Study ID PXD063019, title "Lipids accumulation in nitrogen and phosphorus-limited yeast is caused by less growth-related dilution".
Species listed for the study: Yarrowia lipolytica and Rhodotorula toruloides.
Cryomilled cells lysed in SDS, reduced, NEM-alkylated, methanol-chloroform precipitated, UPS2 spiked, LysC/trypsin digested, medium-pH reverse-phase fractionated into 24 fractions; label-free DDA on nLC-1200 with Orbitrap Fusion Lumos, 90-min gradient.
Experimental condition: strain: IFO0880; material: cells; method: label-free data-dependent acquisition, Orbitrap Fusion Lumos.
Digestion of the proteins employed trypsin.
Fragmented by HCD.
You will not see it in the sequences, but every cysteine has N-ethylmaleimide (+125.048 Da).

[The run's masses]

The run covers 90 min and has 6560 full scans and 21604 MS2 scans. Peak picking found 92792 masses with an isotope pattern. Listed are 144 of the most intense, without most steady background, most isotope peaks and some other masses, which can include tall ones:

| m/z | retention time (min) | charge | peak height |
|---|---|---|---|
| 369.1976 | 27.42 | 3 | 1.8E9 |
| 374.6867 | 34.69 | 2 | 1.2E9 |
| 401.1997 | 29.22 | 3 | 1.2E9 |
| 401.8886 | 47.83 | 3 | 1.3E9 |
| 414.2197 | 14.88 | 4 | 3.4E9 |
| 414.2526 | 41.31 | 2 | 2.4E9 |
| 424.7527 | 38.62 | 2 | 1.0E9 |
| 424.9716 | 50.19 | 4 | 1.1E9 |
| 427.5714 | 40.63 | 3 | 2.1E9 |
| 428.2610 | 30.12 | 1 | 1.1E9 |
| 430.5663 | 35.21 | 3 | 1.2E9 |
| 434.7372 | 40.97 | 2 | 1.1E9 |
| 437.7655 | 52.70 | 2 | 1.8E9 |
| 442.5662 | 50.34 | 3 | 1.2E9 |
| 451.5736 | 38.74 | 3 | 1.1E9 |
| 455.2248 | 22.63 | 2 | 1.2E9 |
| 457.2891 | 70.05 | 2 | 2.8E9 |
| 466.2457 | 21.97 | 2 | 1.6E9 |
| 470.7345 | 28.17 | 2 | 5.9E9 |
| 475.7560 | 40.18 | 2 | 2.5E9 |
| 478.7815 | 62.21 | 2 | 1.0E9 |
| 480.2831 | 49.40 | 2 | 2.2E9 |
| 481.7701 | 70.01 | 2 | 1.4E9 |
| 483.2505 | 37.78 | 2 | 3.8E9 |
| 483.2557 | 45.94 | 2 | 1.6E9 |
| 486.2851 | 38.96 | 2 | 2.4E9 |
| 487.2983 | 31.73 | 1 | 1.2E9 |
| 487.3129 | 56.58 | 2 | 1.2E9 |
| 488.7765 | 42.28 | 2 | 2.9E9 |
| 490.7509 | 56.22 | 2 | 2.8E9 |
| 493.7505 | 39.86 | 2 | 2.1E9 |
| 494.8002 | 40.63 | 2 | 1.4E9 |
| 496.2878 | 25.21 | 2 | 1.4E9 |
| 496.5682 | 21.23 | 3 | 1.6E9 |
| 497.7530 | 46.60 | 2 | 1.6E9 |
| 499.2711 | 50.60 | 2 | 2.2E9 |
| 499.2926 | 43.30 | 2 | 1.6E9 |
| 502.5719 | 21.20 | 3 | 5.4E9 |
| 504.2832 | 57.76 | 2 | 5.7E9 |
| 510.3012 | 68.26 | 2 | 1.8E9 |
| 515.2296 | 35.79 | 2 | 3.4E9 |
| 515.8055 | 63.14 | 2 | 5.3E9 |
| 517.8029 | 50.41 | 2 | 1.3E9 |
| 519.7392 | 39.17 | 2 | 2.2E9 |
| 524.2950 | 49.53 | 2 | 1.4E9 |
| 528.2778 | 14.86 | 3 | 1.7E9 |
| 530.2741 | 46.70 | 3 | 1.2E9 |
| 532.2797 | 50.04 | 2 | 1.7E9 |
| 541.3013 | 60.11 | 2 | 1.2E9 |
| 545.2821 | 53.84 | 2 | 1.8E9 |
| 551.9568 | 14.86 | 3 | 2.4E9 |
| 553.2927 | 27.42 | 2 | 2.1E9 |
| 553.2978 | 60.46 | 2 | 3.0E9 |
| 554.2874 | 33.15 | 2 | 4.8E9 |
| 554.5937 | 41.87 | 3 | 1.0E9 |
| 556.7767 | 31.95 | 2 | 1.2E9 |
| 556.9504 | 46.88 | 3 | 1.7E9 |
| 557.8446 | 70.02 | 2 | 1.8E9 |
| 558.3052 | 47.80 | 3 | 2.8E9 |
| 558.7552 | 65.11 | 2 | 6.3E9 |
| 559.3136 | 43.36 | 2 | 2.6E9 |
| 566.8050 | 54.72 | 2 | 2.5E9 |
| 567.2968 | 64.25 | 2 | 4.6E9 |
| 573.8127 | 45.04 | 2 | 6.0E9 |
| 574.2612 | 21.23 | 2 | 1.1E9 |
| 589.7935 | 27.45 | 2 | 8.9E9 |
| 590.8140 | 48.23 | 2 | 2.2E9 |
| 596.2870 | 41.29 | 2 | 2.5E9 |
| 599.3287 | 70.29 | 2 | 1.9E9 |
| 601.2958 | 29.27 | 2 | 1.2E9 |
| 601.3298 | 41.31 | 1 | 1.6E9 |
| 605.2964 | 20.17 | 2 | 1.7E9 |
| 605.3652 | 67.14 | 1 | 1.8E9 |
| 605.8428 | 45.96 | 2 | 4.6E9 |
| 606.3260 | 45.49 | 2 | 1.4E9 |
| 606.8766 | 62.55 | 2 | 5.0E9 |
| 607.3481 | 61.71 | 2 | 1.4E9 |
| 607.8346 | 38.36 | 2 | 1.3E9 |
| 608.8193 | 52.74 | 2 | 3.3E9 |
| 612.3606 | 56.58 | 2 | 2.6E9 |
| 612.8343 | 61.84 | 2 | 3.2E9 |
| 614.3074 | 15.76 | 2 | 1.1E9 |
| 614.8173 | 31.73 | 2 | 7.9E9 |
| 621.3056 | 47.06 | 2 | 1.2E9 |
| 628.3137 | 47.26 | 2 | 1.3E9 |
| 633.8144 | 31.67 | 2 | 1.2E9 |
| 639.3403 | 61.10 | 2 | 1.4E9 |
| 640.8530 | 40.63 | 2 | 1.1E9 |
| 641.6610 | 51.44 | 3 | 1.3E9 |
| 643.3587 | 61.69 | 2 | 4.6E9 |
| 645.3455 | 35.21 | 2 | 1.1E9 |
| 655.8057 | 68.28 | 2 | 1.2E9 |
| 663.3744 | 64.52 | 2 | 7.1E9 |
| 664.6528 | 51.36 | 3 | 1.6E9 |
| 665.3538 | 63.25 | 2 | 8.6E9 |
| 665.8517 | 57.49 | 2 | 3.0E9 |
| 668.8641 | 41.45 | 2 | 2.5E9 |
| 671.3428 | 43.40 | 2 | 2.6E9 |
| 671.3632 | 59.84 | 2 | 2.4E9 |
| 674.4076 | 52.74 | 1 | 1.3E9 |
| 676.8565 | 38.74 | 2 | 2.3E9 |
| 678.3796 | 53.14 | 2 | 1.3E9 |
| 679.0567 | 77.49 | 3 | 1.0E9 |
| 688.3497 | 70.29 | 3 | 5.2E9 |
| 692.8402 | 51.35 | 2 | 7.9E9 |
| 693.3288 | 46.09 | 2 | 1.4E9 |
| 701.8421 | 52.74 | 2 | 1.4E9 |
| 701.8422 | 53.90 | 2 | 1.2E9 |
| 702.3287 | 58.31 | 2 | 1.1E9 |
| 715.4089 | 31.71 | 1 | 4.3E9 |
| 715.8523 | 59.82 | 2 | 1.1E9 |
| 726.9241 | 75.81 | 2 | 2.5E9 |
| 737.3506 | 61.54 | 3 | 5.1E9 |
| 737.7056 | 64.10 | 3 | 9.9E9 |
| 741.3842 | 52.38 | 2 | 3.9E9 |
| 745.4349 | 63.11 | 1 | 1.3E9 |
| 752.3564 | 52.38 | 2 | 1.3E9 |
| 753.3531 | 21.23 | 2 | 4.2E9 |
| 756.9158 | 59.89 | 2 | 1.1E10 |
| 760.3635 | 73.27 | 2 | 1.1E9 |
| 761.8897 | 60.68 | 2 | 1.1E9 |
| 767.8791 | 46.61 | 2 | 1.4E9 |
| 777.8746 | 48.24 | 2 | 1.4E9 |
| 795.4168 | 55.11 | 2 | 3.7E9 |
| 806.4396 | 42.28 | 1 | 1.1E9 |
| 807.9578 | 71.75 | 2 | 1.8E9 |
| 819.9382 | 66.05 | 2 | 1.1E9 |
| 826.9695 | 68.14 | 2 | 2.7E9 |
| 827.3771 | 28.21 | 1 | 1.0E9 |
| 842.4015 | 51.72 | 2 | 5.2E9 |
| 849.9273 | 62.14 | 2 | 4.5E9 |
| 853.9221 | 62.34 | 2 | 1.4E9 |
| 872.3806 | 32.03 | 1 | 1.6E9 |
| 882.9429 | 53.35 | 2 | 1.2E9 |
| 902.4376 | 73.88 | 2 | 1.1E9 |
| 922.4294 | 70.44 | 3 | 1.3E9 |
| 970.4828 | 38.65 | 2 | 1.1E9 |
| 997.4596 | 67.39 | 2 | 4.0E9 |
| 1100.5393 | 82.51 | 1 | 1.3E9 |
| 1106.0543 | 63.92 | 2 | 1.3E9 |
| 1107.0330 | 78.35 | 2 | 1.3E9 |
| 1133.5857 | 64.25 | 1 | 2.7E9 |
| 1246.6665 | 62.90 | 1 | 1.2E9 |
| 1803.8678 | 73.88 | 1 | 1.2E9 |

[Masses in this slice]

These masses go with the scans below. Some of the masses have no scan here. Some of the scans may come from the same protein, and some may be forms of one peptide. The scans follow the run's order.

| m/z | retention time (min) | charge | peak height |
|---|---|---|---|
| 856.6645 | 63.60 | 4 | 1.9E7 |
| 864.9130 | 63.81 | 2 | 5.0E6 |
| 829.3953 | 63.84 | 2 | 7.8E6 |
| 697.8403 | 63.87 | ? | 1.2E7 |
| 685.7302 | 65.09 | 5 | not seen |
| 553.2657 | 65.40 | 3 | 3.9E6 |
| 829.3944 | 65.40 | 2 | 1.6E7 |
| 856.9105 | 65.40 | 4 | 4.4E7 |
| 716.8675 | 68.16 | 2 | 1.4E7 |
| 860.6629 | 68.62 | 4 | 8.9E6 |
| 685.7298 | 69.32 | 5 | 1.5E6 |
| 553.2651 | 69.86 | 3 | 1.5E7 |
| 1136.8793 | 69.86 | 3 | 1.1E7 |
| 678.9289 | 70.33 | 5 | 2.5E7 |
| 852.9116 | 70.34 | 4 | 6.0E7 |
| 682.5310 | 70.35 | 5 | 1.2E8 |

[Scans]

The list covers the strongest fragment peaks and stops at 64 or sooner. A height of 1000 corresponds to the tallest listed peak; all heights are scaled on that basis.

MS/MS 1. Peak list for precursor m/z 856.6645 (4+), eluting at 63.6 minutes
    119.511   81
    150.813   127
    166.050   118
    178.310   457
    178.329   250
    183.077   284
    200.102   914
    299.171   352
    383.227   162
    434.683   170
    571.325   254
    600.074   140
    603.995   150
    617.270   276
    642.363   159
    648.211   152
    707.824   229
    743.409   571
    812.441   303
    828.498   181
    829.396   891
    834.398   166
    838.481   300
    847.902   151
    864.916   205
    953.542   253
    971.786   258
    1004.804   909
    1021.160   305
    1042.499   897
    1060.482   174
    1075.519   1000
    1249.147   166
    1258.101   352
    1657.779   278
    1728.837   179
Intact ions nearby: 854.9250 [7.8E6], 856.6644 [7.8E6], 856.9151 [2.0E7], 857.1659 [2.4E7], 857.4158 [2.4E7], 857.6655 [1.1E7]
Peak annotations: 617.270 y9^2; 1657.779 y13; 829.396 y13^2; 1728.837 y14 +A; 864.916 y14^2; 1060.482 y18^2; 1258.101 y22^2; 971.786 y25^3 +M[Oxidation]NH; 1004.804 y26^3 +V; 1042.499 y27^3 +I; 1075.519 y28^3 +V; 200.102 b2 +AQ; 299.171 b3 +V; 183.077 b2-NH3
Top hit: AQVIVM[Oxidation]NHPGQIGNGYAPVLDCHTAHIACK (90%)

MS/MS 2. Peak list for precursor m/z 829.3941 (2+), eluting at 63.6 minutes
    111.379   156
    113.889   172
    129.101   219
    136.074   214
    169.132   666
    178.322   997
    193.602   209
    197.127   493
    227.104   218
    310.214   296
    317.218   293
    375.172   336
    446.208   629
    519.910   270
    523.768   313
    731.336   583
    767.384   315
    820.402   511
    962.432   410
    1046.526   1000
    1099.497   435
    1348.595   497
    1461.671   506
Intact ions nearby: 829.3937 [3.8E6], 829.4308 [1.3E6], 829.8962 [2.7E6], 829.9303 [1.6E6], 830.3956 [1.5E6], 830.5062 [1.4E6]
Peak annotations: 375.172 y2 +CK; 446.208 y3 +A; 767.384 y6 +AHI; 1348.595 y10; 1461.671 y11 +L; 731.336 y11^2; 197.127 b2 +PV; 310.214 b3 +L; 962.432 b8; 1099.497 b9 +H; 129.101 y1-H2O; 169.132 a2; 820.402 prec-H2O^2
Top hit: PVLDCHTAHIACK (99%)

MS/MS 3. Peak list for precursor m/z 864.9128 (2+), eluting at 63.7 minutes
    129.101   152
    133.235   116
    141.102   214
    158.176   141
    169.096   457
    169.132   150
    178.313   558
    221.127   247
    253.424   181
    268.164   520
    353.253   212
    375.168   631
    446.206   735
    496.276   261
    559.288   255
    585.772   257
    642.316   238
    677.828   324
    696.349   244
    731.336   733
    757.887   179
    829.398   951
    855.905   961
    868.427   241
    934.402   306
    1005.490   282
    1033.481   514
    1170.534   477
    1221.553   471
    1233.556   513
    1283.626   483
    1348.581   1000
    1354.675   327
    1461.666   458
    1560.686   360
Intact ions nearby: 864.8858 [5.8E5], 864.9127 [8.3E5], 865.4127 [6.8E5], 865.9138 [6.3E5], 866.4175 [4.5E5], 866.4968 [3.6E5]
Against scan 2, this peptide measures about 71.04 Da heavier. Shared peaks include scan 2's y2, y3, y10, y11 and y11^2. Moved by the same mass: scan 2's b2 to 268.164 (b3 here), b8 to 1033.481 (b9 here), b9 to 1170.534 (b10 here).
Peak annotations: 375.168 y2 +CK; 446.206 y3 +A; 559.288 y4 +I; 696.349 y5 +H; 868.427 y7 +TA; 1005.490 y8 +H; 1233.556 y9 +C; 1348.581 y10 +D; 1461.666 y11 +L; 731.336 y11^2; 829.398 y13^2 +PV; 169.096 b2 +AP; 268.164 b3 +V; 496.276 b5 +LD; 1033.481 b9; 1170.534 b10 +H; 585.772 b10^2; 1283.626 b11 +I; 642.316 b11^2; 1354.675 b12 +A; 677.828 b12^2; 129.101 y1-H2O; 141.102 a2; 855.905 prec-H2O^2
Top hit: APVLDCHTAHIACK (99%)

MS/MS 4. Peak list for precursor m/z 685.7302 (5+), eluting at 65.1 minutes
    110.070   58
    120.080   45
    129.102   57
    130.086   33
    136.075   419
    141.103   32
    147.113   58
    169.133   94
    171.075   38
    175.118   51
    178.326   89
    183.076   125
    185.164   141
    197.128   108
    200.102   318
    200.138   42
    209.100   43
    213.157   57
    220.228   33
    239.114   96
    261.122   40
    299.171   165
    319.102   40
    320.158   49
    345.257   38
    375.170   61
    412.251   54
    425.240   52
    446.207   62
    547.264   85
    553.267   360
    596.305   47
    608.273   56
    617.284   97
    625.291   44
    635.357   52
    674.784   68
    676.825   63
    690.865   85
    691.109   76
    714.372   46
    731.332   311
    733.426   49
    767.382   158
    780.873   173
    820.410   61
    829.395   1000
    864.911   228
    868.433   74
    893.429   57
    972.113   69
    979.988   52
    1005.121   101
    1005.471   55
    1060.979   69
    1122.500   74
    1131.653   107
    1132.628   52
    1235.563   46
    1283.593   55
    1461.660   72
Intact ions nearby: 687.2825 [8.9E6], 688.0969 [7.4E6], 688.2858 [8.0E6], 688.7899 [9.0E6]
Compared with scan 1, this peptide measures about 0.99 Da heavier. Shared peaks include that scan's b2, b3, y9^2, y13^2 and y14^2. Moved by the same mass, divided by the ion's charge: that scan's y18^2 to 1060.979, y25^3 to 972.113, y26^3 to 1005.121.
Peak annotations: 147.113 y1 +K; 375.170 y2 +C; 446.207 y3 +A; 767.382 y6 +AHI; 868.433 y7 +T; 617.284 y9^2 +CH; 674.784 y10^2 +D; 1461.660 y11 +L; 731.332 y11^2; 780.873 y12^2 +V; 829.395 y13^2 +P; 553.267 y13^3; 864.911 y14^2 +A; 1060.979 y18^2; 972.113 y25^3; 1005.121 y26^3 +V; 200.102 b2 +AQ; 299.171 b3 +V; 412.251 b4 +I; 596.305 b11^2; 129.102 y1-H2O; 130.086 y1-NH3; 608.273 y9-H2O^2; 183.076 b2-NH3; 169.133 int PV-CO; 185.164 int VI-CO; 197.128 int PV; 213.157 int VI; 239.114 int HT; 425.240 int PVLD; 110.070 imm. H; 136.075 imm. Y
Top hit: AQVIVM[Oxidation]NHPGQIGN[Deamidated]GYAPVLDCHTAHIACK (55%) / AQVIVMNHP[Oxidation]GQIGN[Deamidated]GYAPVLDCHTAHIACK (25%) / AQVIVMNH[Oxidation]PGQIGN[Deamidated]GYAPVLDCHTAHIACK (15%)

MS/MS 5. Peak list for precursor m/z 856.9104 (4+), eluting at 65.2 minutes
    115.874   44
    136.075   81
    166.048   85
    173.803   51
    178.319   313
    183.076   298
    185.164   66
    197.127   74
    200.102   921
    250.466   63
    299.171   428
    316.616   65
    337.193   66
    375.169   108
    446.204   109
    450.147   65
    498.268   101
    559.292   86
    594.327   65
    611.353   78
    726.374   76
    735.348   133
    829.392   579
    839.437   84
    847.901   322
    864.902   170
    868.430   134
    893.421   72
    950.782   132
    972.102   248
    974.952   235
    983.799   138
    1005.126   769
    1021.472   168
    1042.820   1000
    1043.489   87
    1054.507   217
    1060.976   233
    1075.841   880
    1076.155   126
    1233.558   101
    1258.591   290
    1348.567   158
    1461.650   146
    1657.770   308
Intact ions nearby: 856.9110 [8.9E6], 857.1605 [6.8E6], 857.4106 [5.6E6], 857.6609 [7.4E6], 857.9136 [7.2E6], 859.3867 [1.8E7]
Relative to scan 1, this peptide measures about 0.98 Da heavier. Shared peaks include that scan's b2, b3, y13, y13^2 and y14^2. Shifted by that mass, divided by the ion's charge: scan 1's y18^2 to 1060.976, y22^2 to 1258.591, y25^3 to 972.102, y26^3 to 1005.126, y27^3 to 1042.820.
Peak annotations: 375.169 y2 +CK; 446.204 y3 +A; 559.292 y4 +I; 868.430 y7 +TAH; 1233.558 y9 +CH; 1348.567 y10 +D; 1461.650 y11 +L; 1657.770 y13 +PV; 829.392 y13^2; 864.902 y14^2 +A; 974.952 y16^2 +GY; 1060.976 y18^2 +GN[Deamidated]; 1258.591 y22^2; 972.102 y25^3 +M[Oxidation]NH; 1005.126 y26^3 +V; 1042.820 y27^3 +I; 1075.841 y28^3 +V; 200.102 b2 +AQ; 299.171 b3 +V; 183.076 b2-NH3; 197.127 int PV; 136.075 imm. Y
Top hit: AQVIVM[Oxidation]NHPGQIGN[Deamidated]GYAPVLDCHTAHIACK (75%) / AQVIVMNH[Oxidation]PGQIGN[Deamidated]GYAPVLDCHTAHIACK (20%)

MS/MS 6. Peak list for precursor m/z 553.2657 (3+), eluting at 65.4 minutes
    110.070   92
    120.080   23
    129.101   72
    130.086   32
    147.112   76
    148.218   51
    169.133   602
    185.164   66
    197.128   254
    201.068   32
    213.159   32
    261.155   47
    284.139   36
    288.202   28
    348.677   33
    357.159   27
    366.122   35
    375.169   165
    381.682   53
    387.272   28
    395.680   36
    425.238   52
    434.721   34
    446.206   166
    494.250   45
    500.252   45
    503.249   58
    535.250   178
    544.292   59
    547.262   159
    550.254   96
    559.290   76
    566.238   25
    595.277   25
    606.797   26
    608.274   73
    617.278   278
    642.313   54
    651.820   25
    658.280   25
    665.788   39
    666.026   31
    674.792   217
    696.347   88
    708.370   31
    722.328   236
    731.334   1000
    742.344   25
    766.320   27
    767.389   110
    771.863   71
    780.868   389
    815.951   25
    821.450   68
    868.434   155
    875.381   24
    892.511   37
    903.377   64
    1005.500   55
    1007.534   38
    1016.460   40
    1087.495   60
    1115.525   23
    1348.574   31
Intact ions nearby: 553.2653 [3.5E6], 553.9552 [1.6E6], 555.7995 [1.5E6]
The same neutral mass as scan 2, in a different charge state, but 2 min later. Recurring here: that scan's b2, y2, y3, y6, y10 and y11^2.
Peak annotations: 147.112 y1 +K; 375.169 y2 +C; 446.206 y3 +A; 559.290 y4 +I; 696.347 y5 +H; 348.677 y5^2; 767.389 y6 +A; 868.434 y7 +T; 434.721 y7^2; 1005.500 y8 +H; 503.249 y8^2; 617.278 y9^2 +C; 1348.574 y10 +D; 674.792 y10^2; 731.334 y11^2 +L; 780.868 y12^2 +V; 197.128 b2 +PV; 425.238 b4 +LD; 395.680 b6^2 +CH; 550.254 b9^2 +TAH; 606.797 b10^2 +I; 642.313 b11^2 +A; 129.101 y1-H2O; 130.086 y1-NH3; 357.159 y2-H2O; 608.274 y9-H2O^2; 665.788 y10-H2O^2; 722.328 y11-H2O^2; 771.863 y12-H2O^2; 169.133 a2; 547.262 prec-H2O^3; 185.164 int VL-CO; 213.159 int VL; 366.122 int CH; 110.070 imm. H
Top hit: PVLDCHTAHIACK (99%)

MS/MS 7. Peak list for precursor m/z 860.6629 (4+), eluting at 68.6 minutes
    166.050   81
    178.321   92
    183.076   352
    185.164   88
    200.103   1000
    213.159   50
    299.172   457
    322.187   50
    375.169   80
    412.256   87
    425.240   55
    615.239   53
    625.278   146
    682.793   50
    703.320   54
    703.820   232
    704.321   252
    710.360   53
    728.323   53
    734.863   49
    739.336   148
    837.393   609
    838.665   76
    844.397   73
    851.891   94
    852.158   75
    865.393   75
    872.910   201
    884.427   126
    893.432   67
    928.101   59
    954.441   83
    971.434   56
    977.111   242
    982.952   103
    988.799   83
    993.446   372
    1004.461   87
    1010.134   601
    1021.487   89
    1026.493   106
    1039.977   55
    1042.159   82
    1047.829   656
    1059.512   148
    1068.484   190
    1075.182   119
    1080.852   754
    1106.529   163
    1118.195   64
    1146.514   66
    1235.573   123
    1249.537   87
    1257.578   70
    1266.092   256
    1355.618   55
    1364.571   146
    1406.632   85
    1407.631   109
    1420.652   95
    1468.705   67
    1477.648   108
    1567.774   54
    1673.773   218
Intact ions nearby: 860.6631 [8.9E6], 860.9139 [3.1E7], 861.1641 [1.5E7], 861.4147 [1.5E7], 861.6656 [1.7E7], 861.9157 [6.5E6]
Against scan 1, the neutral mass is about 15.99 Da heavier. The peaks in common include that scan's b2 and b3. Moved by the same mass, divided by the ion's charge: scan 1's y9^2 to 625.278, y13 to 1673.773, y13^2 to 837.393, y14^2 to 872.910, y18^2 to 1068.484.
Peak annotations: 375.169 y2 +CK; 884.427 y7; 1021.487 y8 +H; 1249.537 y9 +C; 625.278 y9^2; 1364.571 y10 +D; 682.793 y10^2; 1477.648 y11 +L; 739.336 y11^2; 1673.773 y13 +PV; 837.393 y13^2; 872.910 y14^2 +A; 954.441 y15^2 +Y; 982.952 y16^2 +G; 1039.977 y17^2 +N; 1068.484 y18^2 +G; 1266.092 y22^2; 844.397 y22^3; 928.101 y24^3 +NH; 977.111 y25^3 +M[Oxidation]; 1010.134 y26^3 +V; 1047.829 y27^3 +I; 1080.852 y28^3 +V; 200.103 b2 +AQ; 299.172 b3 +V; 412.256 b4 +I; 1004.461 y8-NH3; 1257.578 y22-NH3^2; 183.076 b2-NH3; 185.164 int VI-CO; 213.159 int VI; 425.240 int PVLD
Top hit: AQVIVM[Oxidation]NHPGQIGNGYAPVLDCHTAH[Oxidation]IACK (55%) / AQVIVMNH[Oxidation]PGQIGNGYAPVLDCHTAH[Oxidation]IACK (10%) / another sequence or form (35%)

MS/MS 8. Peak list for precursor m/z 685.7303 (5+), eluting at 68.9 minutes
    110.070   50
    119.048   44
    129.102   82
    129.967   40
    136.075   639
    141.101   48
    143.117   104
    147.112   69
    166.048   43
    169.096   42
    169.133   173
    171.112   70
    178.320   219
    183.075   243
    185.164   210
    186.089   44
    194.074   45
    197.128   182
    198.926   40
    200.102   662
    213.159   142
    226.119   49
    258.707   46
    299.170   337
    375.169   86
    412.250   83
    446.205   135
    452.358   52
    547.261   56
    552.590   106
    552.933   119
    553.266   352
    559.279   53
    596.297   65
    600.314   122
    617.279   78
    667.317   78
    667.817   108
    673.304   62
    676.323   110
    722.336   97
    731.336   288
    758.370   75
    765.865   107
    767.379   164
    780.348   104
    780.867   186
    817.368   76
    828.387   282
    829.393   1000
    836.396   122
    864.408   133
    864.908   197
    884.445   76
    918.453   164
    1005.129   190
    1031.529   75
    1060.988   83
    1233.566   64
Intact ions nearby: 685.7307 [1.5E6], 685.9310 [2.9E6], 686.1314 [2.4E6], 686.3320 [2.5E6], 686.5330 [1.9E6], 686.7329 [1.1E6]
Peak annotations: 147.112 y1 +K; 375.169 y2 +C; 446.205 y3 +A; 767.379 y6 +AHI; 1233.566 y9 +CHT; 617.279 y9^2; 731.336 y11^2 +LD; 780.867 y12^2 +V; 829.393 y13^2 +P; 553.266 y13^3; 864.908 y14^2 +A; 1060.988 y18^2; 1005.129 y26^3; 200.102 b2 +AQ; 299.170 b3 +V; 412.250 b4 +I; 596.297 b11^2; 129.102 y1-H2O; 722.336 y11-H2O^2; 183.075 b2-NH3; 758.370 b15-H2O^2; 141.101 int AP-CO; 143.117 int IG-CO; 169.096 int AP; 169.133 int PV-CO; 171.112 int IG; 185.164 int VI-CO; 186.089 int GQ; 197.128 int PV; 213.159 int VI; 110.070 imm. H; 136.075 imm. Y
Top hit: AQVIVM[Oxidation]NHPGQIGN[Deamidated]GYAPVLDCHTAHIACK (50%) / AQVIVMNHP[Oxidation]GQIGN[Deamidated]GYAPVLDCHTAHIACK (25%) / AQVIVMNH[Oxidation]PGQIGN[Deamidated]GYAPVLDCHTAHIACK (15%) / another sequence or form (10%)

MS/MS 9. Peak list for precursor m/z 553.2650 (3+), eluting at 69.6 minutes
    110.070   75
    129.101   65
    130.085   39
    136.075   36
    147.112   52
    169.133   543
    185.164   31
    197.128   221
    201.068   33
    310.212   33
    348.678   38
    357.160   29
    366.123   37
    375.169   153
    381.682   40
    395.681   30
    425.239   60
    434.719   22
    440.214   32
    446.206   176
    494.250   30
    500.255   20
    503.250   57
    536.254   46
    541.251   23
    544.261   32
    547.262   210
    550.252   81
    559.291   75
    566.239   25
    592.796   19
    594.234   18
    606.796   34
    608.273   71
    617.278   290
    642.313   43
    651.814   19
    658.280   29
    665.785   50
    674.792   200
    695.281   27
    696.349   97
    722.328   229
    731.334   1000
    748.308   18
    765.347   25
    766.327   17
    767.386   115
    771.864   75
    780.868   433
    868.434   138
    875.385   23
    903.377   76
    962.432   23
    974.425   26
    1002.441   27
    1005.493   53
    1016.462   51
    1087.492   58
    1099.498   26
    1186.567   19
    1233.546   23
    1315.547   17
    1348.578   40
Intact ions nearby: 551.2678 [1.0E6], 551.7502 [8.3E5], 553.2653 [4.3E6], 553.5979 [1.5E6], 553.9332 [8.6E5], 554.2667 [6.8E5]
Same neutral mass as scan 2, at another charge, but 6 min later. Recurring here: scan 2's b3, b8, b9, y2, y3, y6, y10 and y11^2.
Peak annotations: 147.112 y1 +K; 375.169 y2 +C; 446.206 y3 +A; 559.291 y4 +I; 696.349 y5 +H; 348.678 y5^2; 767.386 y6 +A; 868.434 y7 +T; 434.719 y7^2; 1005.493 y8 +H; 503.250 y8^2; 1233.546 y9 +C; 617.278 y9^2; 1348.578 y10 +D; 674.792 y10^2; 731.334 y11^2 +L; 780.868 y12^2 +V; 197.128 b2 +PV; 310.212 b3 +L; 425.239 b4 +D; 395.681 b6^2 +CH; 962.432 b8 +TA; 1099.498 b9 +H; 550.252 b9^2; 606.796 b10^2 +I; 642.313 b11^2 +A; 129.101 y1-H2O; 130.085 y1-NH3; 357.160 y2-H2O; 494.250 y8-H2O^2; 608.273 y9-H2O^2; 665.785 y10-H2O^2; 722.328 y11-H2O^2; 771.864 y12-H2O^2; 541.251 b9-H2O^2; 169.133 a2; 547.262 prec-H2O^3; 366.123 int CH; 594.234 int LDCH; 110.070 imm. H
Top hit: PVLDCHTAHIACK (99%)

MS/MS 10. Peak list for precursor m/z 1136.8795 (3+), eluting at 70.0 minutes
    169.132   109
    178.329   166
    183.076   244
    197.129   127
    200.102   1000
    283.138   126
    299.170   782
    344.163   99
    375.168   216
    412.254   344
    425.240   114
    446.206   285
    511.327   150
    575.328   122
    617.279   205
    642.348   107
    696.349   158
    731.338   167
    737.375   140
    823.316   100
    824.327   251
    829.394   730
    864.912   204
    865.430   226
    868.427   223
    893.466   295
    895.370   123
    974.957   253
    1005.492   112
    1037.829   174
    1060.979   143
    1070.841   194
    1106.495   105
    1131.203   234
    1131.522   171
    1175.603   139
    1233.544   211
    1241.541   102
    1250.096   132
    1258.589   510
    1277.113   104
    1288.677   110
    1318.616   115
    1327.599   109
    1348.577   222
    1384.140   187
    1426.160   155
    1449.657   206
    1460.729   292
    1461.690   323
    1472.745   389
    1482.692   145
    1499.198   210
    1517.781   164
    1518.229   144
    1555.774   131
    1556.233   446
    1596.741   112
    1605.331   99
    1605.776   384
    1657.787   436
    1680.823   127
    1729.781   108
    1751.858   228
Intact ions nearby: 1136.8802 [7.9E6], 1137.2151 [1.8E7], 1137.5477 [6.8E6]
Compared with scan 1, this peptide measures about 15.01 Da lighter. Recurring here: scan 1's b2, b3, y9^2, y13, y13^2 and y14^2.
Peak annotations: 375.168 y2 +CK; 446.206 y3 +A; 696.349 y5 +HI; 868.427 y7 +TA; 1005.492 y8 +H; 1233.544 y9 +C; 617.279 y9^2; 1348.577 y10 +D; 731.338 y11^2 +L; 1657.787 y13 +PV; 829.394 y13^2; 864.912 y14^2 +A; 974.957 y16^2 +GY; 1060.979 y18^2 +GN[Deamidated]; 1258.589 y22^2; 1384.140 y24^2 +NH; 1449.657 y25^2 +M; 1499.198 y26^2 +V; 200.102 b2 +AQ; 299.170 b3 +V; 412.254 b4 +I; 511.327 b5 +V; 893.466 b8 +MNH; 1175.603 b11 +PGQ; 1288.677 b12 +I; 1460.729 b14 +GN[Deamidated]; 1680.823 b16 +GY; 1751.858 b17 +A; 1250.096 y22-NH3^2; 1318.616 y23-NH3^2; 1596.741 y28-NH3^2; 183.076 b2-NH3; 1131.203 prec-NH3^3; 169.132 int PV-CO; 197.129 int PV; 283.138 int PGQ; 425.240 int PVLD
Top hit: AQVIVMNHPGQIGN[Deamidated]GYAPVLDCHTAHIACK (98%)

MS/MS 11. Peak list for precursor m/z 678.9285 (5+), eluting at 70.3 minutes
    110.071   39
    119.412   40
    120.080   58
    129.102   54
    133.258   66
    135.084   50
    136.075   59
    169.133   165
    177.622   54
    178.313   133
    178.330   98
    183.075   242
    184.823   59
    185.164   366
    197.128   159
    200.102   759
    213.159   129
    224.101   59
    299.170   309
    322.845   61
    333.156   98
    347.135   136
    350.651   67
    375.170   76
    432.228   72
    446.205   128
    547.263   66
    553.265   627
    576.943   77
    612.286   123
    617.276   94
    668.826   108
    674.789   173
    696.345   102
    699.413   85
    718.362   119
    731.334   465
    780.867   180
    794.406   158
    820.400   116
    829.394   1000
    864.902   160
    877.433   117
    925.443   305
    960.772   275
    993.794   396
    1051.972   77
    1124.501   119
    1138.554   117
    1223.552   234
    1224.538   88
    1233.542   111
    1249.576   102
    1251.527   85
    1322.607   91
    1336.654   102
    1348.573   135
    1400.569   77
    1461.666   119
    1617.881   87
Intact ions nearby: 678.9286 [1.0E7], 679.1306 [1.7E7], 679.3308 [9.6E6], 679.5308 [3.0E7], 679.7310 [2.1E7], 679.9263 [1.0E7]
Relative to scan 10, the neutral mass is about 18.01 Da lighter. The peaks in common include that scan's y3, y5, y9, y9^2, y10, y11^2, y13^2 and y14^2. Moved by the same mass, divided by the ion's charge: that scan's y18^2 to 1051.972, y22^2 to 1249.576.
Peak annotations: 375.170 y2 +CK; 446.205 y3 +A; 696.345 y5 +HI; 1233.542 y9; 617.276 y9^2; 1348.573 y10 +D; 674.789 y10^2; 1461.666 y11 +L; 731.334 y11^2; 780.867 y12^2 +V; 829.394 y13^2 +P; 553.265 y13^3; 864.902 y14^2 +A; 576.943 y14^3; 1051.972 y18^2; 1249.576 y22^2; 960.772 y25^3 +MNH; 993.794 y26^3 +V; 200.102 b2 +AQ; 299.170 b3 +V; 129.102 y1-H2O; 820.400 y13-H2O^2; 183.075 b2-NH3; 169.133 int PV-CO; 185.164 int VI-CO; 197.128 int PV; 213.159 int VI; 110.071 imm. H; 136.075 imm. Y
Top hit: AQVIVMNHPGQIGN[Ammonia-loss]GYAPVLDCHTAHIACK (65%) / another sequence or form (35%)

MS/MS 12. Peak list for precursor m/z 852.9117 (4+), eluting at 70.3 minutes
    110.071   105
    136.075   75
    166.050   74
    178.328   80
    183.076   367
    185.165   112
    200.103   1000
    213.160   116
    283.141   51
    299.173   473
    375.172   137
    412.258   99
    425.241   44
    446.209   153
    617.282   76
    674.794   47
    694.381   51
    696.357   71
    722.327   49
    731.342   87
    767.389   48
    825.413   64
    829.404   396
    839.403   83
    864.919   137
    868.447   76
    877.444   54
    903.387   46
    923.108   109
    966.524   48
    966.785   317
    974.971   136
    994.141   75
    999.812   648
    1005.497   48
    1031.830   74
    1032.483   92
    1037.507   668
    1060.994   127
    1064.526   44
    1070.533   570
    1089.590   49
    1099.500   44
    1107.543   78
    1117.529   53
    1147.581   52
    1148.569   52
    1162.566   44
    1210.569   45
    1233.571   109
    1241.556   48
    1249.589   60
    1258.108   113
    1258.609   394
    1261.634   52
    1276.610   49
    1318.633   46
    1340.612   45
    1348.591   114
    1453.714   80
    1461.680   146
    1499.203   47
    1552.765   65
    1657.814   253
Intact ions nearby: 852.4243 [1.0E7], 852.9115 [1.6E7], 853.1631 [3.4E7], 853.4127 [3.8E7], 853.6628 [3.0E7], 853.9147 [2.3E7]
Same neutral mass as scan 10, at another charge and at about the same time. The peaks in common include that scan's y11^2, y13, y13^2, y14^2, y16^2, y18^2, y22^2 and y26^2.
Peak annotations: 375.172 y2 +CK; 446.209 y3 +A; 696.357 y5 +HI; 767.389 y6 +A; 868.447 y7 +T; 1005.497 y8 +H; 1233.571 y9 +C; 617.282 y9^2; 1348.591 y10 +D; 674.794 y10^2; 1461.680 y11 +L; 731.342 y11^2; 1657.814 y13 +PV; 829.404 y13^2; 864.919 y14^2 +A; 974.971 y16^2 +GY; 1032.483 y17^2 +N[Deamidated]; 1060.994 y18^2 +G; 1117.529 y19^2 +I; 1258.609 y22^2 +PGQ; 839.403 y22^3; 923.108 y24^3 +NH; 966.785 y25^3 +M; 1499.203 y26^2 +V; 999.812 y26^3; 1037.507 y27^3 +I; 1070.533 y28^3 +V; 200.103 b2 +AQ; 299.173 b3 +V; 412.258 b4 +I; 722.327 y11-H2O^2; 1249.589 y22-H2O^2; 1318.633 y23-NH3^2; 183.076 b2-NH3; 185.165 int VI-CO; 213.160 int VI; 283.141 int PGQ; 425.241 int PVLD; 110.071 imm. H; 136.075 imm. Y
Top hit: AQVIVMNHPGQIGN[Deamidated]GYAPVLDCHTAHIACK (98%)

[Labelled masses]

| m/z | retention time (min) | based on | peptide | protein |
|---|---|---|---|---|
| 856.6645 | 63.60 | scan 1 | AQVIVM[Oxidation]NHPGQIGNGYAPVLDCHTAHIACK | Elongation factor 1-alpha (A0A2T0AH02) |
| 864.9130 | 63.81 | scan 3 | APVLDCHTAHIACK | Elongation factor 1-alpha (A0A2T0AH02) |
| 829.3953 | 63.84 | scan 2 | PVLDCHTAHIACK | Elongation factor 1-alpha (A0A2T0AH02) |
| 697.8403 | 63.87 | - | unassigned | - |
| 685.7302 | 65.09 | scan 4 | AQVIVM[Oxidation]NHPGQIGN[Deamidated]GYAPVLDCHTAHIACK (site uncertain) | Elongation factor 1-alpha (A0A2T0AH02) |
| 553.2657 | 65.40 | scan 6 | PVLDCHTAHIACK | Elongation factor 1-alpha (A0A2T0AH02) |
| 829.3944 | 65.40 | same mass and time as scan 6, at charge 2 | PVLDCHTAHIACK | Elongation factor 1-alpha (A0A2T0AH02) |
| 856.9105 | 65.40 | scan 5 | AQVIVM[Oxidation]NHPGQIGN[Deamidated]GYAPVLDCHTAHIACK (site uncertain) | Elongation factor 1-alpha (A0A2T0AH02) |
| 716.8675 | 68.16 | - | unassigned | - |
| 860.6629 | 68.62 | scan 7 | AQVIVM[Oxidation]NHPGQIGNGYAPVLDCHTAH[Oxidation]IACK (uncertain) | Elongation factor 1-alpha (A0A2T0AH02), if the peptide is right |
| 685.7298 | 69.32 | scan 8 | AQVIVM[Oxidation]NHPGQIGN[Deamidated]GYAPVLDCHTAHIACK (site uncertain) | Elongation factor 1-alpha (A0A2T0AH02) |
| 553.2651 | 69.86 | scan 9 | PVLDCHTAHIACK | Elongation factor 1-alpha (A0A2T0AH02) |
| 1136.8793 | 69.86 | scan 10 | AQVIVMNHPGQIGN[Deamidated]GYAPVLDCHTAHIACK | Elongation factor 1-alpha (A0A2T0AH02) |
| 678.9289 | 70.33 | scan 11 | AQVIVMNHPGQIGN[Ammonia-loss]GYAPVLDCHTAHIACK (uncertain) | Elongation factor 1-alpha (A0A2T0AH02), if the peptide is right |
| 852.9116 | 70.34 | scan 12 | AQVIVMNHPGQIGN[Deamidated]GYAPVLDCHTAHIACK | Elongation factor 1-alpha (A0A2T0AH02) |
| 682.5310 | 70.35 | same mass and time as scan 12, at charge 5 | AQVIVMNHPGQIGN[Deamidated]GYAPVLDCHTAHIACK | Elongation factor 1-alpha (A0A2T0AH02) |

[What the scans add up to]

- Scans 1, 2, 3, 4, 5, 6, 8, 9, 10 and 12: 3 peptides of Elongation factor 1-alpha (AAT19DRAFT_12693, A0A2T0AH02). These scans cover residues 340-369 of its 461 residues. Scans 7 and 11 may belong here too.